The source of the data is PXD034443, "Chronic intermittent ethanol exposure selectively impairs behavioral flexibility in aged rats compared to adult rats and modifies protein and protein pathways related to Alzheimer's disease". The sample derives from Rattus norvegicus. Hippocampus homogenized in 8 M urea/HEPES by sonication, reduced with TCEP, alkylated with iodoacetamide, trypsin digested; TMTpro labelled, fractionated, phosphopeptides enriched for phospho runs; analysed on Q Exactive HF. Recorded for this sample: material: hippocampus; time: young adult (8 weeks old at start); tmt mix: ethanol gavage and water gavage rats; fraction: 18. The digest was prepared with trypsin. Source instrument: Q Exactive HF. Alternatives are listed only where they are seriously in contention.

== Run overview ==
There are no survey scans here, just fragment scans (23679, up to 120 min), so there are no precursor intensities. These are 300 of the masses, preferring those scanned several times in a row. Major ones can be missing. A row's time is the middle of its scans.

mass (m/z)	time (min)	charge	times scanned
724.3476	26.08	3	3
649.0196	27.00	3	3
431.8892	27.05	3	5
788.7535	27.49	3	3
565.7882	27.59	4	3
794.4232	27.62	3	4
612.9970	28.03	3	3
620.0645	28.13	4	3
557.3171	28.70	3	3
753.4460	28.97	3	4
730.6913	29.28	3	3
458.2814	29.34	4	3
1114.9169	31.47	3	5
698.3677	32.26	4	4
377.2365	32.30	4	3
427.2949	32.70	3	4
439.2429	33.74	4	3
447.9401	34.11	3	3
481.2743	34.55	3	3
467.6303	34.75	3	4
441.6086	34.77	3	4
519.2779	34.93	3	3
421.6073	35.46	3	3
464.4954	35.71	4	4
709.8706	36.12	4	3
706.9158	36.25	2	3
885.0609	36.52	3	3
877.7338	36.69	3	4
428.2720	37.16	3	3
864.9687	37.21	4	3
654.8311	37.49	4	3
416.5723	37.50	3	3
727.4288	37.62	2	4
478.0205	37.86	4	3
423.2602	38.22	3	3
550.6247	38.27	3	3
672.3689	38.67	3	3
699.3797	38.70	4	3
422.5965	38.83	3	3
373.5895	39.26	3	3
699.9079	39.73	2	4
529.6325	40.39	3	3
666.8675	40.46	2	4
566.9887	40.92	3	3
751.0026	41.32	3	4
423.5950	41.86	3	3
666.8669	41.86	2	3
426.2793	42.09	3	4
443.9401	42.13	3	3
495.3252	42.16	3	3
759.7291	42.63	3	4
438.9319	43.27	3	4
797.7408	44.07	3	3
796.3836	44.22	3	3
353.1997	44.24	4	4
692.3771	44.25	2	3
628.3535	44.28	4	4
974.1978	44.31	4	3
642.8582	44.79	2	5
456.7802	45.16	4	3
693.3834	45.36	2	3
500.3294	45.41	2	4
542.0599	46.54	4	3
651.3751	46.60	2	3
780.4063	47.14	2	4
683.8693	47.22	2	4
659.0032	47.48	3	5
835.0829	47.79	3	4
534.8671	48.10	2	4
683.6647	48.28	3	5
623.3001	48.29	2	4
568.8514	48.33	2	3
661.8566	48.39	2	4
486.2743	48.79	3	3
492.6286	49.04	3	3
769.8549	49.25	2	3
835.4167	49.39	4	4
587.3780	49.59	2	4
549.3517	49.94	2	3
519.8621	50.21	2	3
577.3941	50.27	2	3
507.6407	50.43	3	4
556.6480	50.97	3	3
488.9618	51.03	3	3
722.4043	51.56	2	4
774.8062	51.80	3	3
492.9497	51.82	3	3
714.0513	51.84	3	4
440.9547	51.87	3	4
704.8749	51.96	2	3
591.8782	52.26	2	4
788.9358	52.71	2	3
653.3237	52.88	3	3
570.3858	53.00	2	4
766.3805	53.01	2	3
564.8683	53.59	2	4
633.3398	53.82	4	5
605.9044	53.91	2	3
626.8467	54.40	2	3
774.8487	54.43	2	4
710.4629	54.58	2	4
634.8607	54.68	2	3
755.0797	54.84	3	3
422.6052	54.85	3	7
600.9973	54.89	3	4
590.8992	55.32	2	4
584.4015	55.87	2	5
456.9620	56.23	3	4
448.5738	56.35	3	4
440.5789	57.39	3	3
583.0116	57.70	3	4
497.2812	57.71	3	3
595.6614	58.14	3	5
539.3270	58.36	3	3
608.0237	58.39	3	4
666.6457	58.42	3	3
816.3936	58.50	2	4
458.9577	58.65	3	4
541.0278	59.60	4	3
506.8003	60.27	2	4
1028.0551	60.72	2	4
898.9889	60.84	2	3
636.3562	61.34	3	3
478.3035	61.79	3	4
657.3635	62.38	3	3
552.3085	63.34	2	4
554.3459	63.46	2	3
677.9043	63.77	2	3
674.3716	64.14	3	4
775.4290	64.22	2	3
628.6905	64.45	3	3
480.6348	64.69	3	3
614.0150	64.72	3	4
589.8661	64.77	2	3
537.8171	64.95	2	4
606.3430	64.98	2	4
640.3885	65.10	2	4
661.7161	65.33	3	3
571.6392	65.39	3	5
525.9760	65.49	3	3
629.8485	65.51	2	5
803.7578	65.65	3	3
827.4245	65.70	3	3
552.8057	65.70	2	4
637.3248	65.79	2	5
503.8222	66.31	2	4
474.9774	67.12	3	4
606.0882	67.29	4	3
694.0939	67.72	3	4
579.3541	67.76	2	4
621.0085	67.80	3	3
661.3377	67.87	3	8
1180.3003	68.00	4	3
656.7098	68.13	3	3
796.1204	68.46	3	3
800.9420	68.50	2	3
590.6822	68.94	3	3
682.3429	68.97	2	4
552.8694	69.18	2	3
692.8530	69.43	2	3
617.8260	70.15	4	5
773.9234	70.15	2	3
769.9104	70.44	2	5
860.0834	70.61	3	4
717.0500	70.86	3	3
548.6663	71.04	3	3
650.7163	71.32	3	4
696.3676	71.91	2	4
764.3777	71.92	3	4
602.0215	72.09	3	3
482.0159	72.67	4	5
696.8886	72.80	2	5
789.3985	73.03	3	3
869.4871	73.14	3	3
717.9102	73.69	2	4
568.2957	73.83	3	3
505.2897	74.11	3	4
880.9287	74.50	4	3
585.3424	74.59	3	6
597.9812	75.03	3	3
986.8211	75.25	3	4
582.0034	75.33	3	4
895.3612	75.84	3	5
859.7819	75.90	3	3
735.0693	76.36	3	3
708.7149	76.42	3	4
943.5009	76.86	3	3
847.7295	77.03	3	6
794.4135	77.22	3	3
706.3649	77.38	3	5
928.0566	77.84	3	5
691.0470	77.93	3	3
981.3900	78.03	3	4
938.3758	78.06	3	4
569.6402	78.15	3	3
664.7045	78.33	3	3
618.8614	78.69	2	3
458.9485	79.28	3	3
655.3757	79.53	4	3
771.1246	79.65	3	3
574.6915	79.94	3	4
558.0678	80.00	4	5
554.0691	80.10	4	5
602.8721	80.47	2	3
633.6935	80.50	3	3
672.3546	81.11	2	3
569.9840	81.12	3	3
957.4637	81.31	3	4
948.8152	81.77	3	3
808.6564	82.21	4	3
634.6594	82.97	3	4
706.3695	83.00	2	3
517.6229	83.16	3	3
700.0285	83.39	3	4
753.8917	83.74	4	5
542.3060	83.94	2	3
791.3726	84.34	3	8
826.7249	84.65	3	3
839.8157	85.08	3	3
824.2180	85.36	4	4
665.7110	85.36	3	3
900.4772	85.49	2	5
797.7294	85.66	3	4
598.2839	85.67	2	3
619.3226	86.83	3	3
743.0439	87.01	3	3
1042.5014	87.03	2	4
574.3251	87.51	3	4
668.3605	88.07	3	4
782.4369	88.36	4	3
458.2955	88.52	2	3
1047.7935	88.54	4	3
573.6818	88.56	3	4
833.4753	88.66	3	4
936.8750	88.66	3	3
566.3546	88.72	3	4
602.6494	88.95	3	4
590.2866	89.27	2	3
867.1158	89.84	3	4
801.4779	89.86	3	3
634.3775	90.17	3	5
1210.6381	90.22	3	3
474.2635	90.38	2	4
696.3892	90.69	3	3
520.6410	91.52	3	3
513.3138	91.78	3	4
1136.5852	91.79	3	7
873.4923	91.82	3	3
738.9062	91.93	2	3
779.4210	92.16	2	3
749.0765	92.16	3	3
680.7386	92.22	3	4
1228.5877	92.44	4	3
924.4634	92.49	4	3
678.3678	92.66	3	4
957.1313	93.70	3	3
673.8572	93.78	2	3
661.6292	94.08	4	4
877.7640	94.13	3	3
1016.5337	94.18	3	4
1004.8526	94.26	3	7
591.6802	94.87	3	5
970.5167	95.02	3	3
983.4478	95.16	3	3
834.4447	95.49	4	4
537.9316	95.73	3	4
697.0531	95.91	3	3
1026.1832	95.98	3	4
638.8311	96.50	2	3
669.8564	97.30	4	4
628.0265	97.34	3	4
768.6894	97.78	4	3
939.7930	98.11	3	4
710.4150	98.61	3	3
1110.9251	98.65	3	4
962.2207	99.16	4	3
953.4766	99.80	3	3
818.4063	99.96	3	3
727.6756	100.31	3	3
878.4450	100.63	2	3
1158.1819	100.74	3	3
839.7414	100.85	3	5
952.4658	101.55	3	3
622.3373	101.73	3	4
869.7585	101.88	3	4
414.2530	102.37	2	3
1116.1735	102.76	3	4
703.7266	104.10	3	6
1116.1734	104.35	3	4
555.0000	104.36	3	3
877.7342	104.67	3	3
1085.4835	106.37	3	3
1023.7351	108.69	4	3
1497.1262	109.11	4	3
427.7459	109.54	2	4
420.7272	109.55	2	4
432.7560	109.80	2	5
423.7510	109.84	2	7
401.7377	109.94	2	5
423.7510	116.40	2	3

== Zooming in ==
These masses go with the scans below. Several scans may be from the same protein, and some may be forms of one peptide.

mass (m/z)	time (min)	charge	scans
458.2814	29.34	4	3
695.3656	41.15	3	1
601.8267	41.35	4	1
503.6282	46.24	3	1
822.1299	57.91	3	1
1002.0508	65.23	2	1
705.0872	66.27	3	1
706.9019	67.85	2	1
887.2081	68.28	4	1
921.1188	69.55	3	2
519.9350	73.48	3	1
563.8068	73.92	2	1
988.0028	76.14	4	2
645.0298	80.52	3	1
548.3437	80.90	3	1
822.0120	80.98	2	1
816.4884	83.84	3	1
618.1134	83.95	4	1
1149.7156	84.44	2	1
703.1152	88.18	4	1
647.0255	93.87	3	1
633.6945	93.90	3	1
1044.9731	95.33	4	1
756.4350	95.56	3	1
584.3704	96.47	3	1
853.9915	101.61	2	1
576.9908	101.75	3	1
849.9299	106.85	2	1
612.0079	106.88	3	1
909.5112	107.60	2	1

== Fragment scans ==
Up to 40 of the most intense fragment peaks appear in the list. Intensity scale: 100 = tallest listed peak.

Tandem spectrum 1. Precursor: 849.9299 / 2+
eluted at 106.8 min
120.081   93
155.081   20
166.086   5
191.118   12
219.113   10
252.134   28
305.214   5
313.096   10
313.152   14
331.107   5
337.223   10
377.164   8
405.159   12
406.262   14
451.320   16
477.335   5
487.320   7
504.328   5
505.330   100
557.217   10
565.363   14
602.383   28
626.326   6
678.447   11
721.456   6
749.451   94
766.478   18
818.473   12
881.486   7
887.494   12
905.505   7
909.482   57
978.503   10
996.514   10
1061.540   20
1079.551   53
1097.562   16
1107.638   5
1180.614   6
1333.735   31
Rank 1: [+304.2071]-TVPFC[+57.0215]STFAAFF
Est. probability: 0.99
Lower-ranked matches: none found
Source protein: Transketolase (Tkt, P50137)
Labelled peaks: y1 166.086; y2 313.152; b1 406.262; b2 505.330; b3 602.383; b4 749.451; b5 909.482; b6 996.514; b7 1097.562; b2-H2O 487.320; b6-H2O 978.503; b7-H2O 1079.551; a2 477.335; a4 721.456; a5 881.486; internal-FA-CO 191.118; internal-FA 219.113; internal-PFC[+57.0215] 405.159; imm. F 120.081; whole tag 305.214

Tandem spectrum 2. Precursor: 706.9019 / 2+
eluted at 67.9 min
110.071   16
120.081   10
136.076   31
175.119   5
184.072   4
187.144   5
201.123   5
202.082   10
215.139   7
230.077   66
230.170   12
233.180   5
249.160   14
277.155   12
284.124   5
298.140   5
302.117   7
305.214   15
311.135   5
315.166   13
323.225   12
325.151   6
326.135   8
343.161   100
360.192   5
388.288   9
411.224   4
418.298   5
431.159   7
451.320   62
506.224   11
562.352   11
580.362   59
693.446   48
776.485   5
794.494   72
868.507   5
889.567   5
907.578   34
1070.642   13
Rank 1: NDLYLTLEK[+304.2071]
Est. probability: 0.99
Lower-ranked matches: none found
Source protein: Dedicator of cyto-kinesis 3 (Dock3, F1M4N6)
Labelled peaks: y1 451.320; y2 580.362; y3 693.446; y4 794.494; y5 907.578; y6 1070.642; b2 230.077; b3 343.161; b4 506.224; y2-H2O 562.352; y4-H2O 776.485; y5-H2O 889.567; b3-H2O 325.151; b3-NH3 326.135; a2 202.082; a3 315.166; internal-LT-CO 187.144; internal-LT 215.139; internal-LY-CO 249.160; internal-LY 277.155; imm. Y 136.076; whole tag 305.214

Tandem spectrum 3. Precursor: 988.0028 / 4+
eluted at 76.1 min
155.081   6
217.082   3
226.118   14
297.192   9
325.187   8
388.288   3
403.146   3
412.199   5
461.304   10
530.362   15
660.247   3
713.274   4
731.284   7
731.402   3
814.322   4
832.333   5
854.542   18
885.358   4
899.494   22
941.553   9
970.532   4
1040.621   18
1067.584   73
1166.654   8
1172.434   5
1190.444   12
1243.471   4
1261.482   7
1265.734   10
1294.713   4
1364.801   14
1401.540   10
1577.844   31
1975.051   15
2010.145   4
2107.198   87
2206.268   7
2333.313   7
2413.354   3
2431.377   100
Rank 1: SEGEGEAATADDGAASVPGAVPK[+304.2071]PWQVPAPASEVQIR
Est. probability: 0.99
Lower-ranked matches: none found
Source protein: BRISC and BRCA1-A complex member 1 (Babam1, Q5XIJ6)
Labelled peaks: y6 731.402; y8 899.494; y9 970.532; y10 1067.584; y11 1166.654; y12 1294.713; y14 1577.844; y15 2010.145; y16 2107.198; y17 2206.268; y20 2431.377; y21++ 1265.734; b2 217.082; b4 403.146; b7 660.247; b8 731.284; b9 832.333; b13 1190.444; b14 1261.482; y20-H2O 2413.354; b8-H2O 713.274; b9-H2O 814.322; b10-H2O 885.358; b13-H2O 1172.434; b14-H2O 1243.471; b16-H2O 1401.540; internal-PG 155.081; internal-PGA 226.118; internal-QVP 325.187; internal-PWQ 412.199; internal-PK[+304.2071] 530.362; internal-PGAVPK[+304.2071] 854.542; internal-PK[+304.2071]PWQ 941.553; internal-PK[+304.2071]PWQV 1040.621

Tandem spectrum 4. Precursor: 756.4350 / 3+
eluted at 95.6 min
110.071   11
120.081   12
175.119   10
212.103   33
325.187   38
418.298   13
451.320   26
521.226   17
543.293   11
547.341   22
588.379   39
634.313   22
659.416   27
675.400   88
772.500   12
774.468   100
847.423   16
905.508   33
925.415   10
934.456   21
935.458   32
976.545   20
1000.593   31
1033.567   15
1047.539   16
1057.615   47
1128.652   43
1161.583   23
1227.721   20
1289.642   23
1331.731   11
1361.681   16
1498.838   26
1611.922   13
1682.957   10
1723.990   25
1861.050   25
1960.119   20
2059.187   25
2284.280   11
Rank 1: IPNIFAIGDVVAGPMLAHK[+304.2071]
Est. probability: 0.99
Lower-ranked matches: none found
Source protein: Dihydrolipoyl dehydrogenase, mitochondrial (Dld, Q6P6R2)
Labelled peaks: y1 451.320; y2 588.379; y3 659.416; y4 772.500; y6 1000.593; y7 1057.615; y8 1128.652; y9 1227.721; y12 1498.838; y13 1611.922; y14 1682.957; b3 325.187; internal-PNIFA 543.293; imm. H 110.071; imm. F 120.081

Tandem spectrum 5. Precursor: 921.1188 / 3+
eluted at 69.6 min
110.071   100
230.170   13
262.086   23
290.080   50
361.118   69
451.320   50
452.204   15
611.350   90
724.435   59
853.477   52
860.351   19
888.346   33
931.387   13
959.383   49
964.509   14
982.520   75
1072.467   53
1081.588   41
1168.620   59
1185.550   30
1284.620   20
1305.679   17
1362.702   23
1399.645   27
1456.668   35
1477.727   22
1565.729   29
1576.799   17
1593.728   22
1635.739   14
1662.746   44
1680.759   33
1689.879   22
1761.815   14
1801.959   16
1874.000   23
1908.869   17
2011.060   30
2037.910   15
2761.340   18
Rank 1: C[+57.0215]EAFGWHAIIVDGHSVEELC[+57.0215]K[+304.2071]
Est. probability: 0.99
Lower-ranked matches: none found
Source protein: Transketolase (Tkt, P50137)
Labelled peaks: y1 451.320; y2 611.350; y3 724.435; y4 853.477; y5 982.520; y6 1081.588; y7 1168.620; y8 1305.679; y9 1362.702; y10 1477.727; y11 1576.799; y12 1689.879; y14 1874.000; y15 2011.060; b2 290.080; b3 361.118; b7 888.346; b8 959.383; b9 1072.467; b10 1185.550; b11 1284.620; b12 1399.645; b13 1456.668; b14 1593.728; b15 1680.759; b17 1908.869; b18 2037.910; y5-H2O 964.509; b15-H2O 1662.746; b16-H2O 1761.815; a2 262.086; a7 860.351; a8 931.387; a14 1565.729; parent 2761.340; internal-GWHA 452.204; imm. H 110.071

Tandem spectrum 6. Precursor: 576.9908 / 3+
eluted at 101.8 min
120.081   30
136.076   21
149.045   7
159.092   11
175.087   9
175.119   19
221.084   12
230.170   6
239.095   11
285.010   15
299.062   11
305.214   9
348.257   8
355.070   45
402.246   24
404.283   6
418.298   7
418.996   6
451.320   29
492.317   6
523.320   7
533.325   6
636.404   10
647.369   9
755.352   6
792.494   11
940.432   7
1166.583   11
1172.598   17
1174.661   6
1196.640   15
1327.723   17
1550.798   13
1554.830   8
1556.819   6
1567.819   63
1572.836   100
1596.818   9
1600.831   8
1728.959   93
Rank 1: [+304.2071]-LDNLVAIFDINR with a sodium ion in place of a proton (+21.982 Da) (unlocalised)
Est. probability: 0.40
Lower-ranked matches: none of these (prob. 0.60)
Source protein: Transketolase (Tkt, P50137), if the peptide is right
Labelled peaks: y1 175.119; y3 402.246; y10 1196.640; b1 418.298; b2 533.325; b3 647.369; b9 1327.723; parent 1728.959; imm. F 120.081; whole tag 305.214

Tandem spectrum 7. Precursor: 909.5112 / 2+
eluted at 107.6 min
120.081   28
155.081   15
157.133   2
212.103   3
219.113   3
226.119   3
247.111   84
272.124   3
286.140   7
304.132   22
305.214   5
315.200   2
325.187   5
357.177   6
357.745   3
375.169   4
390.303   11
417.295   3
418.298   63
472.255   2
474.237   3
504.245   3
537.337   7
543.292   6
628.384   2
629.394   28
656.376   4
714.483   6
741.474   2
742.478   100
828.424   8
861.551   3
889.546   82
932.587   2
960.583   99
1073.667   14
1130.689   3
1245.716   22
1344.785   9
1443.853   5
Rank 1: [+304.2071]-IPNIFAIGDVVAGPM
Est. probability: 0.99
Lower-ranked matches: none found
Source protein: Dihydrolipoyl dehydrogenase, mitochondrial (Dld, Q6P6R2)
Labelled peaks: y2 247.111; y3 304.132; y4 375.169; y5 474.237; b1 418.298; b3 629.394; b4 742.478; b5 889.546; b6 960.583; b7 1073.667; b8 1130.689; b9 1245.716; b10 1344.785; b11 1443.853; a1 390.303; a4 714.483; a5 861.551; a6 932.587; internal-GP 155.081; internal-PN 212.103; internal-FA 219.113; internal-AGP 226.119; internal-GDV 272.124; internal-IGD 286.140; internal-PNI 325.187; internal-AIGD 357.177; internal-PNIF 472.255; internal-PNIFA 543.292; internal-PNIFAI 656.376; imm. F 120.081; whole tag 305.214

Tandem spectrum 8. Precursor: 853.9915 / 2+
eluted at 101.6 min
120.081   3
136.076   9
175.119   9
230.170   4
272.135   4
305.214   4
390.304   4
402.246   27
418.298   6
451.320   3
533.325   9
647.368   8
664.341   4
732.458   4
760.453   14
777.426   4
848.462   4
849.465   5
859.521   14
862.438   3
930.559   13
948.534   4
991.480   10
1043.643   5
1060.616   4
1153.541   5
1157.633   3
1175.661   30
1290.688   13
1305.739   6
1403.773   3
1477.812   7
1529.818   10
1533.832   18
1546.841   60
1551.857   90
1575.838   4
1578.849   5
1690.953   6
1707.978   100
Rank 1: [+304.2071]-LDNLVAIFDINR
Est. probability: 0.99
Lower-ranked matches: none found
Source protein: Transketolase (Tkt, P50137)
Labelled peaks: y1 175.119; y3 402.246; y5 664.341; y6 777.426; y7 848.462; y9 1060.616; b1 418.298; b2 533.325; b3 647.368; b4 760.453; b5 859.521; b6 930.559; b7 1043.643; b9 1305.739; y2-NH3 272.135; y10-NH3 1157.633; a1 390.304; a4 732.458; imm. F 120.081; whole tag 305.214

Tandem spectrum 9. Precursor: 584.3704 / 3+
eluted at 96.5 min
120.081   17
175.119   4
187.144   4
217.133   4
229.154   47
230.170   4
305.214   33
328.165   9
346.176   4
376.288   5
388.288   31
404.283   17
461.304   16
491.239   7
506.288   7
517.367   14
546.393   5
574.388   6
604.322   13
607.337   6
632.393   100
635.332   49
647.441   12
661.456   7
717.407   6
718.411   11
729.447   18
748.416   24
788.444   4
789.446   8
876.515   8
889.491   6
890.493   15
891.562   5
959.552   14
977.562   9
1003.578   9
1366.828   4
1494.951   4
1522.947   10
Rank 1: [+304.2071]-VLDPFTIK[+304.2071]PL
Est. probability: 0.98
Lower-ranked matches: none found
Source protein: Transketolase (Tkt, P50137)
Labelled peaks: y2 229.154; y3 661.456; b1 404.283; b2 517.367; b3 632.393; b4 729.447; b5 876.515; b6 977.562; b8 1522.947; b6-H2O 959.552; a1 376.288; a8 1494.951; internal-PFT-H2O 328.165; internal-PFT 346.176; internal-IK[+304.2071] 546.393; internal-TIK[+304.2071] 647.441; internal-PFTIK[+304.2071] 891.562; imm. F 120.081; whole tag 305.214

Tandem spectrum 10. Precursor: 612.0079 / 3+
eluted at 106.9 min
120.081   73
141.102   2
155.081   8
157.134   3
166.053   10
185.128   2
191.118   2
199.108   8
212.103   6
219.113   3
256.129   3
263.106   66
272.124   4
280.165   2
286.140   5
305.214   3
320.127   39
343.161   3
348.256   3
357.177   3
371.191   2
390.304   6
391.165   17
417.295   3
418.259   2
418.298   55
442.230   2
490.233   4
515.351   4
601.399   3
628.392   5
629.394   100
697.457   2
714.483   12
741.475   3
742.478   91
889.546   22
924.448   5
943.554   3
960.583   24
Against scan 7, the neutral mass is about 15.99 Da heavier. Shared peaks include that scan's b1, b3, b4, b5 and b6. Shifted by that mass: that scan's y2 to 263.106, y3 to 320.127, y4 to 391.165, y5 to 490.233.
Rank 1: [+304.2071]-IPNIFAIGDVVAGPM[+15.9949]
Est. probability: 0.98
Lower-ranked matches: none found
Source protein: Dihydrolipoyl dehydrogenase, mitochondrial (Dld, Q6P6R2)
Labelled peaks: y1 166.053; y2 263.106; y3 320.127; y4 391.165; y5 490.233; b1 418.298; b2 515.351; b3 629.394; b4 742.478; b5 889.546; b6 960.583; y2-CH4SO 199.108; y3-CH4SO 256.129; b6-NH3 943.554; a1 390.304; a3 601.399; a4 714.483; internal-GP 155.081; internal-AI-CO 157.134; internal-AI 185.128; internal-FA-CO 191.118; internal-PN 212.103; internal-FA 219.113; internal-GDV 272.124; internal-IGD 286.140; internal-AIGD 357.177; internal-GDVV 371.191; imm. F 120.081; whole tag 305.214

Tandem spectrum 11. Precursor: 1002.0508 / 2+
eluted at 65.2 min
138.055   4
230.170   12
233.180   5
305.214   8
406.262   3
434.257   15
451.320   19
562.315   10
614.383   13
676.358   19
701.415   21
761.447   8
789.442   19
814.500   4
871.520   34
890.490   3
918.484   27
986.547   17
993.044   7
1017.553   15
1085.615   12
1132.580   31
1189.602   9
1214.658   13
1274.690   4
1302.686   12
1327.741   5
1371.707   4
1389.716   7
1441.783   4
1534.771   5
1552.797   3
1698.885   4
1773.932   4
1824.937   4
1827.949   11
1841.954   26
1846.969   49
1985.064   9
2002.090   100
Rank 1: [+304.2071]-EQNIEVDGLSYK[+304.2071]
Est. probability: 0.99
Lower-ranked matches: none found
Source protein: Netrin receptor DCC (Dcc, Q63155)
Labelled peaks: y1 451.320; y2 614.383; y3 701.415; y4 814.500; y5 871.520; y6 986.547; y7 1085.615; y8 1214.658; y9 1327.741; y10 1441.783; b1 434.257; b2 562.315; b3 676.358; b4 789.442; b5 918.484; b6 1017.553; b7 1132.580; b8 1189.602; b9 1302.686; b10 1389.716; b10-H2O 1371.707; b11-H2O 1534.771; a1 406.262; a4 761.447; a5 890.490; a9 1274.690; parent-H2O++ 993.044; whole tag 305.214

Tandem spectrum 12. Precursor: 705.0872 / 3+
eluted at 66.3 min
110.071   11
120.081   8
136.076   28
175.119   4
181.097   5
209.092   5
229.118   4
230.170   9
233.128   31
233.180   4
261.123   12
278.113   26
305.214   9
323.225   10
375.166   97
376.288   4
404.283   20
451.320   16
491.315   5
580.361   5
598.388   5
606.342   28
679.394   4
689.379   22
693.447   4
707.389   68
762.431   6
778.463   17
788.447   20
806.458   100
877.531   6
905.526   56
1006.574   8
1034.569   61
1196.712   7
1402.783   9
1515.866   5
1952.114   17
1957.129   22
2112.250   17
Rank 1: [+304.2071]-K[+304.2071]NSTFSELFK[+304.2071]
Est. probability: 0.60
Lower-ranked matches: none of these (prob. 0.40)
Source protein: Transketolase (Tkt, P50137), if the peptide is right
Labelled peaks: y1 451.320; y2 598.388; b7 1402.783; b8 1515.866; imm. F 120.081; whole tag 305.214

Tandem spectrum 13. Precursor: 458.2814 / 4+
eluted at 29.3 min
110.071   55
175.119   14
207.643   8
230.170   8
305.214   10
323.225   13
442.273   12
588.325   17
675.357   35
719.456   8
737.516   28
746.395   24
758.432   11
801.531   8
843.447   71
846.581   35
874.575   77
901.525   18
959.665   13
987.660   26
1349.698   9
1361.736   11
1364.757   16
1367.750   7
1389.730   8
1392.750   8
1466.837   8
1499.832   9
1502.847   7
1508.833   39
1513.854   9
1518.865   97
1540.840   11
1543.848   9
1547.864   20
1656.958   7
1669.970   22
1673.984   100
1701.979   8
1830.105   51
Rank 1: [+304.2071]-K[+304.2071]HLPASHLYR
Est. probability: 0.99
Lower-ranked matches: none found
Source protein: Raftlin family member 2 (Rftn2, A0ABK0LKZ9)
Labelled peaks: y1 175.119; y4 588.325; y5 675.357; y6 746.395; y7 843.447; b1 737.516; b2 874.575; b3 987.660; a2 846.581; a3 959.665; parent 1830.105; imm. H 110.071; whole tag 305.214

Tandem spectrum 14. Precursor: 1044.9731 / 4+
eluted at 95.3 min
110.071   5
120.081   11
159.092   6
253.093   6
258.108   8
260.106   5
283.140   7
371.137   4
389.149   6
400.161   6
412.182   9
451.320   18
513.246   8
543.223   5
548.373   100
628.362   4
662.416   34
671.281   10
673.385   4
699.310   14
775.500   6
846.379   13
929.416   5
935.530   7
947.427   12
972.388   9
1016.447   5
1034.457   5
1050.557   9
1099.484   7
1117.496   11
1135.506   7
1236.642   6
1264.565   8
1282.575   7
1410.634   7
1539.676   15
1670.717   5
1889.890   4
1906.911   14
Rank 1: HDFIGEFTSTFQEMQEGTANPGQEMQWDC[+57.0215]INPK[+304.2071]
Est. probability: 0.99
Lower-ranked matches: none found
Source protein: Copine-6 (Cpne6, A6KH05)
Labelled peaks: y1 451.320; y2 548.373; y3 662.416; y4 775.500; y5 935.530; y6 1050.557; y7 1236.642; y13 1906.911; b2 253.093; b3 400.161; b4 513.246; b6 699.310; b7 846.379; b8 947.427; b9 1034.457; b10 1135.506; b11 1282.575; b12 1410.634; b13 1539.676; b14 1670.717; y13-NH3 1889.890; b8-H2O 929.416; b9-H2O 1016.447; b10-H2O 1117.496; b11-H2O 1264.565; internal-QE 258.108; internal-MQ 260.106; internal-ANP 283.140; internal-QEM-H2O 371.137; internal-QEM 389.149; internal-PGQE 412.182; internal-PGQEM 543.223; internal-PGQEMQ 671.281; imm. H 110.071; imm. F 120.081; imm. W 159.092

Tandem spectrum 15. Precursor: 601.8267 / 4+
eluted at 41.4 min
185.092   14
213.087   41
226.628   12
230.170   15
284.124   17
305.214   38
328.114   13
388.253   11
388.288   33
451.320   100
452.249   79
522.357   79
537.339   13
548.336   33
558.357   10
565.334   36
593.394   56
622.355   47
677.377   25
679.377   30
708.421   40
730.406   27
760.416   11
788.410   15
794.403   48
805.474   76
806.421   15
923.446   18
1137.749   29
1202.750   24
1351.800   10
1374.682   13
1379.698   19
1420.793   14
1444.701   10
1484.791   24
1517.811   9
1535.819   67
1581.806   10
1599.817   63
Rank 1: [+304.2071]-M[+15.9949]LGGDEEK[+304.2071]DPDAAK[+304.2071]
Est. probability: 0.99
Lower-ranked matches: none found
Source protein: Complexin-1 (Cplx1, P63041)
Labelled peaks: y1 451.320; y2 522.357; y3 593.394; y4 708.421; y5 805.474; b1 452.249; b2 565.334; b3 622.355; b4 679.377; b5 794.403; b6 923.446; b8 1484.791; b9 1599.817; b3-CH4SO 558.357; b5-CH4SO 730.406; b8-CH4SO 1420.793; b9-CH4SO 1535.819; b9-H2O 1581.806; a2 537.339; internal-DP-CO 185.092; internal-DP 213.087; internal-PDA 284.124; internal-DPD 328.114; internal-K[+304.2071]D 548.336; internal-EK[+304.2071]D 677.377; internal-K[+304.2071]DPD 760.416; internal-DEEK[+304.2071] 806.421; whole tag 305.214

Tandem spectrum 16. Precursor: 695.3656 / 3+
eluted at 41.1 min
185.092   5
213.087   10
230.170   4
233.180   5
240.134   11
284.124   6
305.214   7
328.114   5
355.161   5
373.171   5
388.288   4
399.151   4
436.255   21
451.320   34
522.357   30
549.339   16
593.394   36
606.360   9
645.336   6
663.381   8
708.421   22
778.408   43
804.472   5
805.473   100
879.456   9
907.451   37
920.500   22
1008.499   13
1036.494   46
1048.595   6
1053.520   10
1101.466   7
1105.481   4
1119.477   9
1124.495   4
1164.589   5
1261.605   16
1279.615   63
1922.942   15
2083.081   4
Compared with scan 15, this peptide measures about 320.20 Da lighter. The peaks in common include scan 15's y1, y2, y3, y4 and y5. Moved by the same mass: that scan's b8 to 1164.589, b9 to 1279.615.
Rank 1: MLGGDEEK[+304.2071]DPDAAK[+304.2071]
Est. probability: 0.90
Lower-ranked matches: none found
Source protein: Complexin-1 (Cplx1, P63041)
Labelled peaks: y1 451.320; y2 522.357; y3 593.394; y4 708.421; y5 805.473; y6 920.500; b8 1164.589; b9 1279.615; b9-H2O 1261.605; internal-DP-CO 185.092; internal-DP 213.087; internal-PDA 284.124; internal-DPD 328.114; internal-PDAA 355.161; internal-DPDA 399.151; whole tag 305.214

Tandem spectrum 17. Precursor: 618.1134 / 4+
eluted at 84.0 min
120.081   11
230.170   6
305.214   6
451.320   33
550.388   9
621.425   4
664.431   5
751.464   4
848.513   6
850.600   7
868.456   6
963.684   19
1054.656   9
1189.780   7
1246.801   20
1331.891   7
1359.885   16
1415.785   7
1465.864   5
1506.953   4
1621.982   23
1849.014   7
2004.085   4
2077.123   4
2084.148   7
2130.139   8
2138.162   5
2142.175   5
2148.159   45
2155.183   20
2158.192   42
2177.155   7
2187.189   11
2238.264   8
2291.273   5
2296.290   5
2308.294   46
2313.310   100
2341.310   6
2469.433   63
Rank 1: none found

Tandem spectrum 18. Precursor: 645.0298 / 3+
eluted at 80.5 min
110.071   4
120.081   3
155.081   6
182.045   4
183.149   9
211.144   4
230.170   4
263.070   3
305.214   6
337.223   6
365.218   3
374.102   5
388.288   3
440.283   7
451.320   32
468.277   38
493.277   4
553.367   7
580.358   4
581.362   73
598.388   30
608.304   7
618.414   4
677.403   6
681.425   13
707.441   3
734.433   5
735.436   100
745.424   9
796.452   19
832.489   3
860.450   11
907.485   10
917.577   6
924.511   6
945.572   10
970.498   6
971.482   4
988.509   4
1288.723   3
Rank 1: [+304.2071]-YLPGPLQDM[+15.9949]FK[+304.2071]
Est. probability: 0.99
Lower-ranked matches: none found
Source protein: Complexin-1 (Cplx1, P63041) (or a close relative)
Labelled peaks: y1 451.320; y2 598.388; y3 745.424; y4 860.450; y5 988.509; b1 468.277; b2 581.362; b4 735.436; b5 832.489; b6 945.572; y3-CH4SO 681.425; y4-CH4SO 796.452; y5-CH4SO 924.511; y5-H2O 970.498; y5-NH3 971.482; y9-CH4SO 1288.723; a1 440.283; a2 553.367; a4 707.441; a6 917.577; internal-PG 155.081; internal-LP-CO 183.149; internal-LP 211.144; internal-DM[+15.9949] 263.070; internal-LPGP 365.218; internal-PGPLQ 493.277; internal-PGPLQD 608.304; imm. F 120.081; whole tag 305.214

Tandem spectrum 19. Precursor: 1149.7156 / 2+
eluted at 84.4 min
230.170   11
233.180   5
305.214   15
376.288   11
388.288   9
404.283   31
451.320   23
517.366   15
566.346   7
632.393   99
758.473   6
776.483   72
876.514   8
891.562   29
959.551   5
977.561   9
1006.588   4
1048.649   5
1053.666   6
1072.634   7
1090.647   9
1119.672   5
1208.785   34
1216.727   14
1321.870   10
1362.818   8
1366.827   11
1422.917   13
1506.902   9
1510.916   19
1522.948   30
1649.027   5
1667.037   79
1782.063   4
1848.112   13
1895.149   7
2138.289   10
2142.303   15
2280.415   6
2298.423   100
Relative to scan 9, this peptide measures about 547.33 Da heavier. The peaks in common include scan 9's b1, b2, b3, b5, b6 and b8. Moved by the same mass: that scan's y2 to 776.483 (y4 here), y3 to 1208.785 (y5 here).
Rank 1: [+304.2071]-VLDPFTIK[+304.2071]PLDK[+304.2071]
Est. probability: 0.99
Lower-ranked matches: none found
Source protein: Transketolase (Tkt, P50137)
Labelled peaks: y1 451.320; y2 566.346; y4 776.483; y5 1208.785; y6 1321.870; y7 1422.917; y9 1667.037; y10 1782.063; y11 1895.149; b1 404.283; b2 517.366; b3 632.393; b5 876.514; b6 977.561; b7 1090.647; b8 1522.948; b11 1848.112; y4-H2O 758.473; y9-H2O 1649.027; b6-H2O 959.551; b7-H2O 1072.634; a1 376.288; parent 2298.423; internal-PFTIK[+304.2071] 891.562; whole tag 305.214

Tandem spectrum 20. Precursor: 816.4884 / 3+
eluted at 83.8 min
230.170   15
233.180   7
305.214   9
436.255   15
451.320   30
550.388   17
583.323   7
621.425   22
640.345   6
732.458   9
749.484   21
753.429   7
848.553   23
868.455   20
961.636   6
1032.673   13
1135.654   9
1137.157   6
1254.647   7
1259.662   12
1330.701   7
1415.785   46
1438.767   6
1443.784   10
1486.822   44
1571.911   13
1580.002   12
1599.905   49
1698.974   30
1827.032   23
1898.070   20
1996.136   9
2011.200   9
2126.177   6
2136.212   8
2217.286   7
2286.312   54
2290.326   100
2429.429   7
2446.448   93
Rank 1: [+304.2071]-MFGIDK[+304.2071]DAIVQAVK[+304.2071]
Est. probability: 0.99
Lower-ranked matches: none found
Source protein: Transketolase (Tkt, P50137)
Labelled peaks: y1 451.320; y2 550.388; y3 621.425; y4 749.484; y5 848.553; y6 961.636; y7 1032.673; y9 1580.002; b1 436.255; b2 583.323; b3 640.345; b4 753.429; b5 868.455; b7 1415.785; b8 1486.822; b9 1599.905; b10 1698.974; b11 1827.032; b12 1898.070; y4-NH3 732.458; a9 1571.911; whole tag 305.214

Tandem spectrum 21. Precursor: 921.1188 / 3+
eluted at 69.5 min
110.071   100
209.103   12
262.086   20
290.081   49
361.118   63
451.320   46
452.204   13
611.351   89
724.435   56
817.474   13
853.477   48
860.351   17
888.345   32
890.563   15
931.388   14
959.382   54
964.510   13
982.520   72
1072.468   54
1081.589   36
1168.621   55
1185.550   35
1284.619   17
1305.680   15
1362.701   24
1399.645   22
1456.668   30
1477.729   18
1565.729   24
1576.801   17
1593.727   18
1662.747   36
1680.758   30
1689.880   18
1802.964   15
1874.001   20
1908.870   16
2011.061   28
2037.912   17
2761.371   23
The same precursor as scan 5 and at about the same time. Recurring here: scan 5's y7, y8, y9, y10, y11, y12, y14 and y15.
Rank 1: C[+57.0215]EAFGWHAIIVDGHSVEELC[+57.0215]K[+304.2071]
Est. probability: 0.99
Lower-ranked matches: none found
Source protein: Transketolase (Tkt, P50137)
Labelled peaks: y1 451.320; y2 611.351; y3 724.435; y4 853.477; y5 982.520; y6 1081.589; y7 1168.621; y8 1305.680; y9 1362.701; y10 1477.729; y11 1576.801; y12 1689.880; y13 1802.964; y14 1874.001; y15 2011.061; b2 290.081; b3 361.118; b7 888.345; b8 959.382; b9 1072.468; b10 1185.550; b11 1284.619; b12 1399.645; b13 1456.668; b14 1593.727; b15 1680.758; b17 1908.870; b18 2037.912; y5-H2O 964.510; b15-H2O 1662.747; a2 262.086; a7 860.351; a8 931.388; a14 1565.729; internal-HA 209.103; internal-GWHA 452.204; imm. H 110.071

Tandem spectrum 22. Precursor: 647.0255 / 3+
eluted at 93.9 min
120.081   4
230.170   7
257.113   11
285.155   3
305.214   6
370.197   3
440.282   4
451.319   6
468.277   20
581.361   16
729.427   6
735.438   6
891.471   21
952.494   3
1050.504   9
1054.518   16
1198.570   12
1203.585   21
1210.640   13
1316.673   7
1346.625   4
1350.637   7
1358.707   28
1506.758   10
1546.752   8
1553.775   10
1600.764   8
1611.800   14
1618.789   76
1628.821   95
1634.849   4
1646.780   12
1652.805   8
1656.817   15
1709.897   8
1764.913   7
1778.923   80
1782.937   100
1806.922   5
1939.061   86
Rank 1: [+304.2071]-YLPGPLQDMFK[+304.2071] with a sodium ion in place of a proton (+21.982 Da); the site is not settled
Est. probability: 0.40
Lower-ranked matches: none of these (prob. 0.60)
Source protein: Complexin-1 (Cplx1, P63041) (or a close relative), if the peptide is right
Labelled peaks: y1 451.319; y3 729.427; y9 1358.707; b1 468.277; b2 581.361; b4 735.438; b8 1210.640; a1 440.282; parent 1939.061; imm. F 120.081; whole tag 305.214

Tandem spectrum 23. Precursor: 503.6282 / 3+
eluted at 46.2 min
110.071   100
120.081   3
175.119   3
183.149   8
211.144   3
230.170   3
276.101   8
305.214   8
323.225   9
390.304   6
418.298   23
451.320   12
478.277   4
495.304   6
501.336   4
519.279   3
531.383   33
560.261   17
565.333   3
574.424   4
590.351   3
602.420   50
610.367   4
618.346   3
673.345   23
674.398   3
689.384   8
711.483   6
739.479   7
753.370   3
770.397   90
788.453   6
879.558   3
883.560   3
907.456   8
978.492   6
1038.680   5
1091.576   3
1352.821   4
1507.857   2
Rank 1: [+304.2071]-LLAHPLQRPC[+57.0215]
Est. probability: 0.99
Lower-ranked matches: none found
Source protein: BRISC and BRCA1-A complex member 1 (Babam1, Q5XIJ6)
Labelled peaks: y2 276.101; y4 560.261; y5 673.345; y6 770.397; y7 907.456; y8 978.492; y9 1091.576; b1 418.298; b2 531.383; b3 602.420; b4 739.479; y6-NH3 753.370; a1 390.304; a3 574.424; a4 711.483; internal-PL-CO 183.149; internal-PL 211.144; internal-PLQR 495.304; imm. H 110.071; whole tag 305.214

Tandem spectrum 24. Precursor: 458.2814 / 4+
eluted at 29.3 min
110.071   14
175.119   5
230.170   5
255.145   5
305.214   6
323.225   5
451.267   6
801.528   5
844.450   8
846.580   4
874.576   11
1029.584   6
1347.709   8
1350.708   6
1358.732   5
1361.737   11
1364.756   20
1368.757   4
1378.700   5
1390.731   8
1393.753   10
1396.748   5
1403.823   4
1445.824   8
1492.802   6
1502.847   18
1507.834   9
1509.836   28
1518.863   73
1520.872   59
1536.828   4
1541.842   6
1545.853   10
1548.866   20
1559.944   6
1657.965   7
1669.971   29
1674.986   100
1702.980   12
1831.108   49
Rank 1: [+304.2071]-K[+304.2071]HLPASHLYR
Est. probability: 0.90
Lower-ranked matches: none found
Source protein: Raftlin family member 2 (Rftn2, A0ABK0LKZ9)
Labelled peaks: y1 175.119; y3 451.267; b2 874.576; a2 846.580; imm. H 110.071; whole tag 305.214

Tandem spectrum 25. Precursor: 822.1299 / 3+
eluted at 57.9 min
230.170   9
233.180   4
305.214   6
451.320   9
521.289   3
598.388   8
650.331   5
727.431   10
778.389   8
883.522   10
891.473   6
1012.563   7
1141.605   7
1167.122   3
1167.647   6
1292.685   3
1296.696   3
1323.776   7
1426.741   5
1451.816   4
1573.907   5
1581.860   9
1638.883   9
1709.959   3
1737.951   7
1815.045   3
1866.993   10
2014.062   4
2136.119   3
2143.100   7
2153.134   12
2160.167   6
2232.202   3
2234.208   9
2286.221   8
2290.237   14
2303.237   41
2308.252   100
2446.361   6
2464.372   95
Rank 1: [+304.2071]-SEEQLK[+304.2071]EEGVEFK[+304.2071]
Est. probability: 0.99
Lower-ranked matches: none found
Source protein: Dihydrolipoyl dehydrogenase, mitochondrial (Dld, Q6P6R2)
Labelled peaks: y1 451.320; y2 598.388; y3 727.431; y5 883.522; y6 1012.563; y7 1141.605; y8 1573.907; y10 1815.045; b2 521.289; b3 650.331; b4 778.389; b5 891.473; b6 1323.776; b8 1581.860; b9 1638.883; b10 1737.951; b11 1866.993; b12 2014.062; a10 1709.959; parent 2464.372; whole tag 305.214

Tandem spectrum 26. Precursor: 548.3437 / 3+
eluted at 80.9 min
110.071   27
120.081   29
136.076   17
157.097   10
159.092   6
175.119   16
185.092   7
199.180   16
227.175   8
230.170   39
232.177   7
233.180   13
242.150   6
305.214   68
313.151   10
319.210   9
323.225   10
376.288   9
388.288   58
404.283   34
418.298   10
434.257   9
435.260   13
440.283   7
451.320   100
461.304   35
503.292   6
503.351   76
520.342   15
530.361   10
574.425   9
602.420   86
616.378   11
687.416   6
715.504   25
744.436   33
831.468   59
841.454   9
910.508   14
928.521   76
Rank 1: [+304.2071]-VVVLPSGALQISR
Est. probability: 0.99
Lower-ranked matches: none found
Source protein: Netrin receptor DCC (Dcc, Q63155)
Labelled peaks: y1 175.119; y4 503.292; y5 616.378; y6 687.416; y7 744.436; y8 831.468; y9 928.521; b1 404.283; b2 503.351; b3 602.420; b4 715.504; y9-H2O 910.508; a1 376.288; a3 574.425; internal-PS-CO 157.097; internal-PS 185.092; internal-LQ 242.150; internal-PSGA 313.151; whole tag 305.214

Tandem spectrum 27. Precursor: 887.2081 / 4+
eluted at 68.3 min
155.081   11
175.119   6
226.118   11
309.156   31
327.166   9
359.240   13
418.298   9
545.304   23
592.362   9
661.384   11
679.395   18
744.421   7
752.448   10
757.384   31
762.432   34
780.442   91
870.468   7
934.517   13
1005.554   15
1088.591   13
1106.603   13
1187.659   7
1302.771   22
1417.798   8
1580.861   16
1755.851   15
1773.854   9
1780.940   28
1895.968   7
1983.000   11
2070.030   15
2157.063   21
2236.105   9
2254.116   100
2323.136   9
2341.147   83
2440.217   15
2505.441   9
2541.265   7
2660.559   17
Rank 1: [+304.2071]-LSSSTPGATVSPSSSDAEYDK[+304.2071]LPDADLAR
Est. probability: 0.99
Lower-ranked matches: none found
Source protein: Nuclear receptor coactivator 7 (Ncoa7, F1LWN1)
Labelled peaks: y1 175.119; y3 359.240; y5 545.304; y7 757.384; y8 870.468; y9 1302.771; y10 1417.798; y11 1580.861; y13 1780.940; y14 1895.968; y15 1983.000; y16 2070.030; y17 2157.063; y18 2254.116; y19 2341.147; y20 2440.217; y21 2541.265; b1 418.298; b3 592.362; b4 679.395; b5 780.442; b7 934.517; b8 1005.554; b9 1106.603; y18-H2O 2236.105; y19-H2O 2323.136; b4-H2O 661.384; b5-H2O 762.432; b9-H2O 1088.591; b10-H2O 1187.659; a5 752.448; internal-PG 155.081; internal-PGA 226.118; internal-TPGA 327.166

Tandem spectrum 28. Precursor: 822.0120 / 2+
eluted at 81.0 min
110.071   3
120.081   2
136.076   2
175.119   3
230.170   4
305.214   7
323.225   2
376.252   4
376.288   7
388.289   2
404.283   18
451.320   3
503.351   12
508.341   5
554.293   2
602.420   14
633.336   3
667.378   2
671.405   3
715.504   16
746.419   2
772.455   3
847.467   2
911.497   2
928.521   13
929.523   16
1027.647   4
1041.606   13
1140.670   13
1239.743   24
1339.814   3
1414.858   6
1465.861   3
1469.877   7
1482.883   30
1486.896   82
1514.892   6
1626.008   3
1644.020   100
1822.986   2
The same neutral mass as scan 26, at another charge and at about the same time. Recurring here: that scan's b1, b2, b3, b4, y1 and y9.
Rank 1: [+304.2071]-VVVLPSGALQISR
Est. probability: 0.99
Lower-ranked matches: none found
Source protein: Netrin receptor DCC (Dcc, Q63155)
Labelled peaks: y1 175.119; y9 928.521; y10 1041.606; y11 1140.670; y12 1239.743; b1 404.283; b2 503.351; b3 602.420; b4 715.504; b8 1027.647; y9-NH3 911.497; a1 376.288; internal-PSGALQ 554.293; whole tag 305.214

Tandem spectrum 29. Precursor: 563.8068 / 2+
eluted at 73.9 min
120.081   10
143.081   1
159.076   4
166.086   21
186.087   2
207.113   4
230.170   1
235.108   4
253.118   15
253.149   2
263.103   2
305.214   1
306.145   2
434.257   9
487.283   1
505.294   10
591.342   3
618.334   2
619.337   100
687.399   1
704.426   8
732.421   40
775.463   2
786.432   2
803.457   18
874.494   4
Rank 1: [+304.2071]-EANLAASF
Est. probability: 0.99
Lower-ranked matches: none found
Source protein: Dihydrolipoyl dehydrogenase, mitochondrial (Dld, Q6P6R2)
Labelled peaks: y1 166.086; y2 253.118; b1 434.257; b2 505.294; b3 619.337; b4 732.421; b5 803.457; b6 874.494; y2-H2O 235.108; y3-H2O 306.145; b2-H2O 487.283; b5-NH3 786.432; a3 591.342; a4 704.426; a5 775.463; internal-AA 143.081; internal-AS 159.076; internal-AN 186.087; imm. F 120.081; whole tag 305.214

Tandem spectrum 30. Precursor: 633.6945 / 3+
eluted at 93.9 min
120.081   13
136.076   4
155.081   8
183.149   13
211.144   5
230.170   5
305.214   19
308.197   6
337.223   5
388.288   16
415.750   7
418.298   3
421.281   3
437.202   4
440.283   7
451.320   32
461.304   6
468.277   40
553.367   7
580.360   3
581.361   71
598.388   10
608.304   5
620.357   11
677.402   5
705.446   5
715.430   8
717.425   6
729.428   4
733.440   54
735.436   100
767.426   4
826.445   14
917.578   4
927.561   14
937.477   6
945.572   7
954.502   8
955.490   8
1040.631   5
Against scan 18, this peptide measures about 34.01 Da lighter. Shared peaks include scan 18's b1, b2, b4, b6, y1 and y2. Shifted by that mass: scan 18's y4 to 826.445, y5 to 954.502.
Rank 1: [+304.2071]-YLPGPLQD[-18.0106]MFK[+304.2071]
Est. probability: 0.90
Lower-ranked matches: none found
Source protein: Complexin-1 (Cplx1, P63041) (or a close relative)
Labelled peaks: y1 451.320; y2 598.388; y3 729.428; y4 826.445; y5 954.502; b1 468.277; b2 581.361; b4 735.436; b6 945.572; y5-NH3 937.477; b4-H2O 717.425; b6-H2O 927.561; a1 440.283; a2 553.367; a6 917.578; internal-PG 155.081; internal-LP-CO 183.149; internal-LP 211.144; imm. F 120.081; imm. Y 136.076; whole tag 305.214

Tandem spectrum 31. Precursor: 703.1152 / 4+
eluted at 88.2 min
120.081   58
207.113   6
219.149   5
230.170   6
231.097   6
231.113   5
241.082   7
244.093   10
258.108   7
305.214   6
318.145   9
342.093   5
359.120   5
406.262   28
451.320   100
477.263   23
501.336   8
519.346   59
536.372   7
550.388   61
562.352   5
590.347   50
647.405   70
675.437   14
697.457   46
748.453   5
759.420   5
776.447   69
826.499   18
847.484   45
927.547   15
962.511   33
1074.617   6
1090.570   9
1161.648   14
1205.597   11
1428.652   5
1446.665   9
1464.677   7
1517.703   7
Rank 1: [+304.2071]-TIQEADQDGDSAISFTEFVK[+304.2071]
Est. probability: 0.99
Lower-ranked matches: none found
Source protein: Calcineurin B homologous protein 1 (Chp1, P61023)
Labelled peaks: y1 451.320; y2 550.388; y3 697.457; y4 826.499; y5 927.547; y6 1074.617; y7 1161.648; b1 406.262; b2 519.346; b3 647.405; b4 776.447; b5 847.484; b6 962.511; b7 1090.570; b8 1205.597; b11 1464.677; b2-H2O 501.336; b4-NH3 759.420; b11-H2O 1446.665; b12-H2O 1517.703; a4 748.453; internal-TE 231.097; internal-DQ 244.093; internal-QE 258.108; internal-DQD 359.120; imm. F 120.081; whole tag 305.214

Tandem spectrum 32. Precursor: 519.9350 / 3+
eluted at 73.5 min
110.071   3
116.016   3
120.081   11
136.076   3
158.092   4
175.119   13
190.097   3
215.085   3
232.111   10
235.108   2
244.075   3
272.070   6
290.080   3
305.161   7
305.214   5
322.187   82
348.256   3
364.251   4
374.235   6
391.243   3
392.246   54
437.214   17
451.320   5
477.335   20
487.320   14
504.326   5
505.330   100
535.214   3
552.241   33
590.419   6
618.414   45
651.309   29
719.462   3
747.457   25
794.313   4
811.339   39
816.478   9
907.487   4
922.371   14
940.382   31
Rank 1: [+304.2071]-SIIEC[+57.0215]VDDFR
Est. probability: 0.99
Lower-ranked matches: none found
Source protein: SEC23-interacting protein (Sec23ip, A6IA18)
Labelled peaks: y1 175.119; y2 322.187; y3 437.214; y4 552.241; y5 651.309; y6 811.339; y7 940.382; b1 392.246; b2 505.330; b3 618.414; b4 747.457; b5 907.487; y1-NH3 158.092; y2-NH3 305.161; y4-NH3 535.214; y6-NH3 794.313; y7-H2O 922.371; b2-H2O 487.320; a1 364.251; a2 477.335; a3 590.419; a4 719.462; internal-EC[+57.0215]-H2O 272.070; internal-EC[+57.0215] 290.080; imm. F 120.081; whole tag 305.214

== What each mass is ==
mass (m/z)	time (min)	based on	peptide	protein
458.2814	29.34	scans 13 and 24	[+304.2071]-K[+304.2071]HLPASHLYR	Rftn2
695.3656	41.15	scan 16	MLGGDEEK[+304.2071]DPDAAK[+304.2071]	Cplx1
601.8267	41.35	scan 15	[+304.2071]-M[+15.9949]LGGDEEK[+304.2071]DPDAAK[+304.2071]	Cplx1
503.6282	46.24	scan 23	[+304.2071]-LLAHPLQRPC[+57.0215]	Babam1
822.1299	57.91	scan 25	[+304.2071]-SEEQLK[+304.2071]EEGVEFK[+304.2071]	Dld
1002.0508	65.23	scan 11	[+304.2071]-EQNIEVDGLSYK[+304.2071]	Dcc
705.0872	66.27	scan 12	[+304.2071]-K[+304.2071]NSTFSELFK[+304.2071] (uncertain)	Tkt, if the peptide is right
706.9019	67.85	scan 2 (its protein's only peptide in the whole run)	NDLYLTLEK[+304.2071]	Dock3 (rests on one peptide)
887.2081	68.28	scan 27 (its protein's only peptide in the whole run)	[+304.2071]-LSSSTPGATVSPSSSDAEYDK[+304.2071]LPDADLAR	Ncoa7 (rests on one peptide)
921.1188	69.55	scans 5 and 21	C[+57.0215]EAFGWHAIIVDGHSVEELC[+57.0215]K[+304.2071]	Tkt
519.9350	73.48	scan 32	[+304.2071]-SIIEC[+57.0215]VDDFR	Sec23ip
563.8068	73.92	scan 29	[+304.2071]-EANLAASF	Dld
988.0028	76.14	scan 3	SEGEGEAATADDGAASVPGAVPK[+304.2071]PWQVPAPASEVQIR	Babam1
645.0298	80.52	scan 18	[+304.2071]-YLPGPLQDM[+15.9949]FK[+304.2071]	Cplx1 (or a close relative)
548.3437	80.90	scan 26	[+304.2071]-VVVLPSGALQISR	Dcc
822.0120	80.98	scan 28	[+304.2071]-VVVLPSGALQISR	Dcc
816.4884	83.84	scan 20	[+304.2071]-MFGIDK[+304.2071]DAIVQAVK[+304.2071]	Tkt
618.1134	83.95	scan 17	unassigned	-
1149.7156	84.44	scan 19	[+304.2071]-VLDPFTIK[+304.2071]PLDK[+304.2071]	Tkt
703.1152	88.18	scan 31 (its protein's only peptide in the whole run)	[+304.2071]-TIQEADQDGDSAISFTEFVK[+304.2071]	Chp1 (rests on one peptide)
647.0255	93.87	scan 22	[+304.2071]-YLPGPLQDMFK[+304.2071] plus a sodium ion in place of a proton (+21.982 Da), site not determined (only a guess)	Cplx1 (or a close relative), if the peptide is right
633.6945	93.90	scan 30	[+304.2071]-YLPGPLQD[-18.0106]MFK[+304.2071]	Cplx1 (or a close relative)
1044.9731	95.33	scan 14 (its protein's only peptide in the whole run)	HDFIGEFTSTFQEMQEGTANPGQEMQWDC[+57.0215]INPK[+304.2071]	Cpne6 (rests on one peptide)
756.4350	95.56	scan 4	IPNIFAIGDVVAGPMLAHK[+304.2071]	Dld
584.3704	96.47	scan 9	[+304.2071]-VLDPFTIK[+304.2071]PL	Tkt
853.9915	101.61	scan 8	[+304.2071]-LDNLVAIFDINR	Tkt
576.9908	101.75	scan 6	[+304.2071]-LDNLVAIFDINR with a sodium ion in place of a proton (+21.982 Da) (unlocalised) (only a guess)	Tkt, if the peptide is right
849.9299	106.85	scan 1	[+304.2071]-TVPFC[+57.0215]STFAAFF	Tkt
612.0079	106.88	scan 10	[+304.2071]-IPNIFAIGDVVAGPM[+15.9949]	Dld
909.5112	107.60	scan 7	[+304.2071]-IPNIFAIGDVVAGPM	Dld

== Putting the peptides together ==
- Scans 1, 5, 8, 9, 19, 20 and 21: 6 peptides of Transketolase (Tkt, P50137). These scans cover residues 175-186, 206-226, 382-393, 531-542 and 604-617 of its 623 residues. Scans 6 and 12 may belong here too.
- Scans 3 and 23: 2 peptides of BRISC and BRCA1-A complex member 1 (Babam1, Q5XIJ6). These scans cover residues 54-90 and 303-312 of its 334 residues.
- Scans 4, 7, 10, 25 and 29: 4 peptides of Dihydrolipoyl dehydrogenase, mitochondrial (Dld, Q6P6R2). These scans cover residues 347-365, 405-417 and 496-503 of its 509 residues.
- Scans 11, 26 and 28: 2 peptides of Netrin receptor DCC (Dcc, Q63155). These scans cover residues 189-201 and 573-584 of its 1445 residues.
- Scans 15, 16, 18 and 30: 2 peptides of Complexin-1 (Cplx1, P63041). These scans cover residues 19-32 and 123-133 of its 134 residues. 1 of the peptides could also come from a close relative. Scan 22 may belong here too.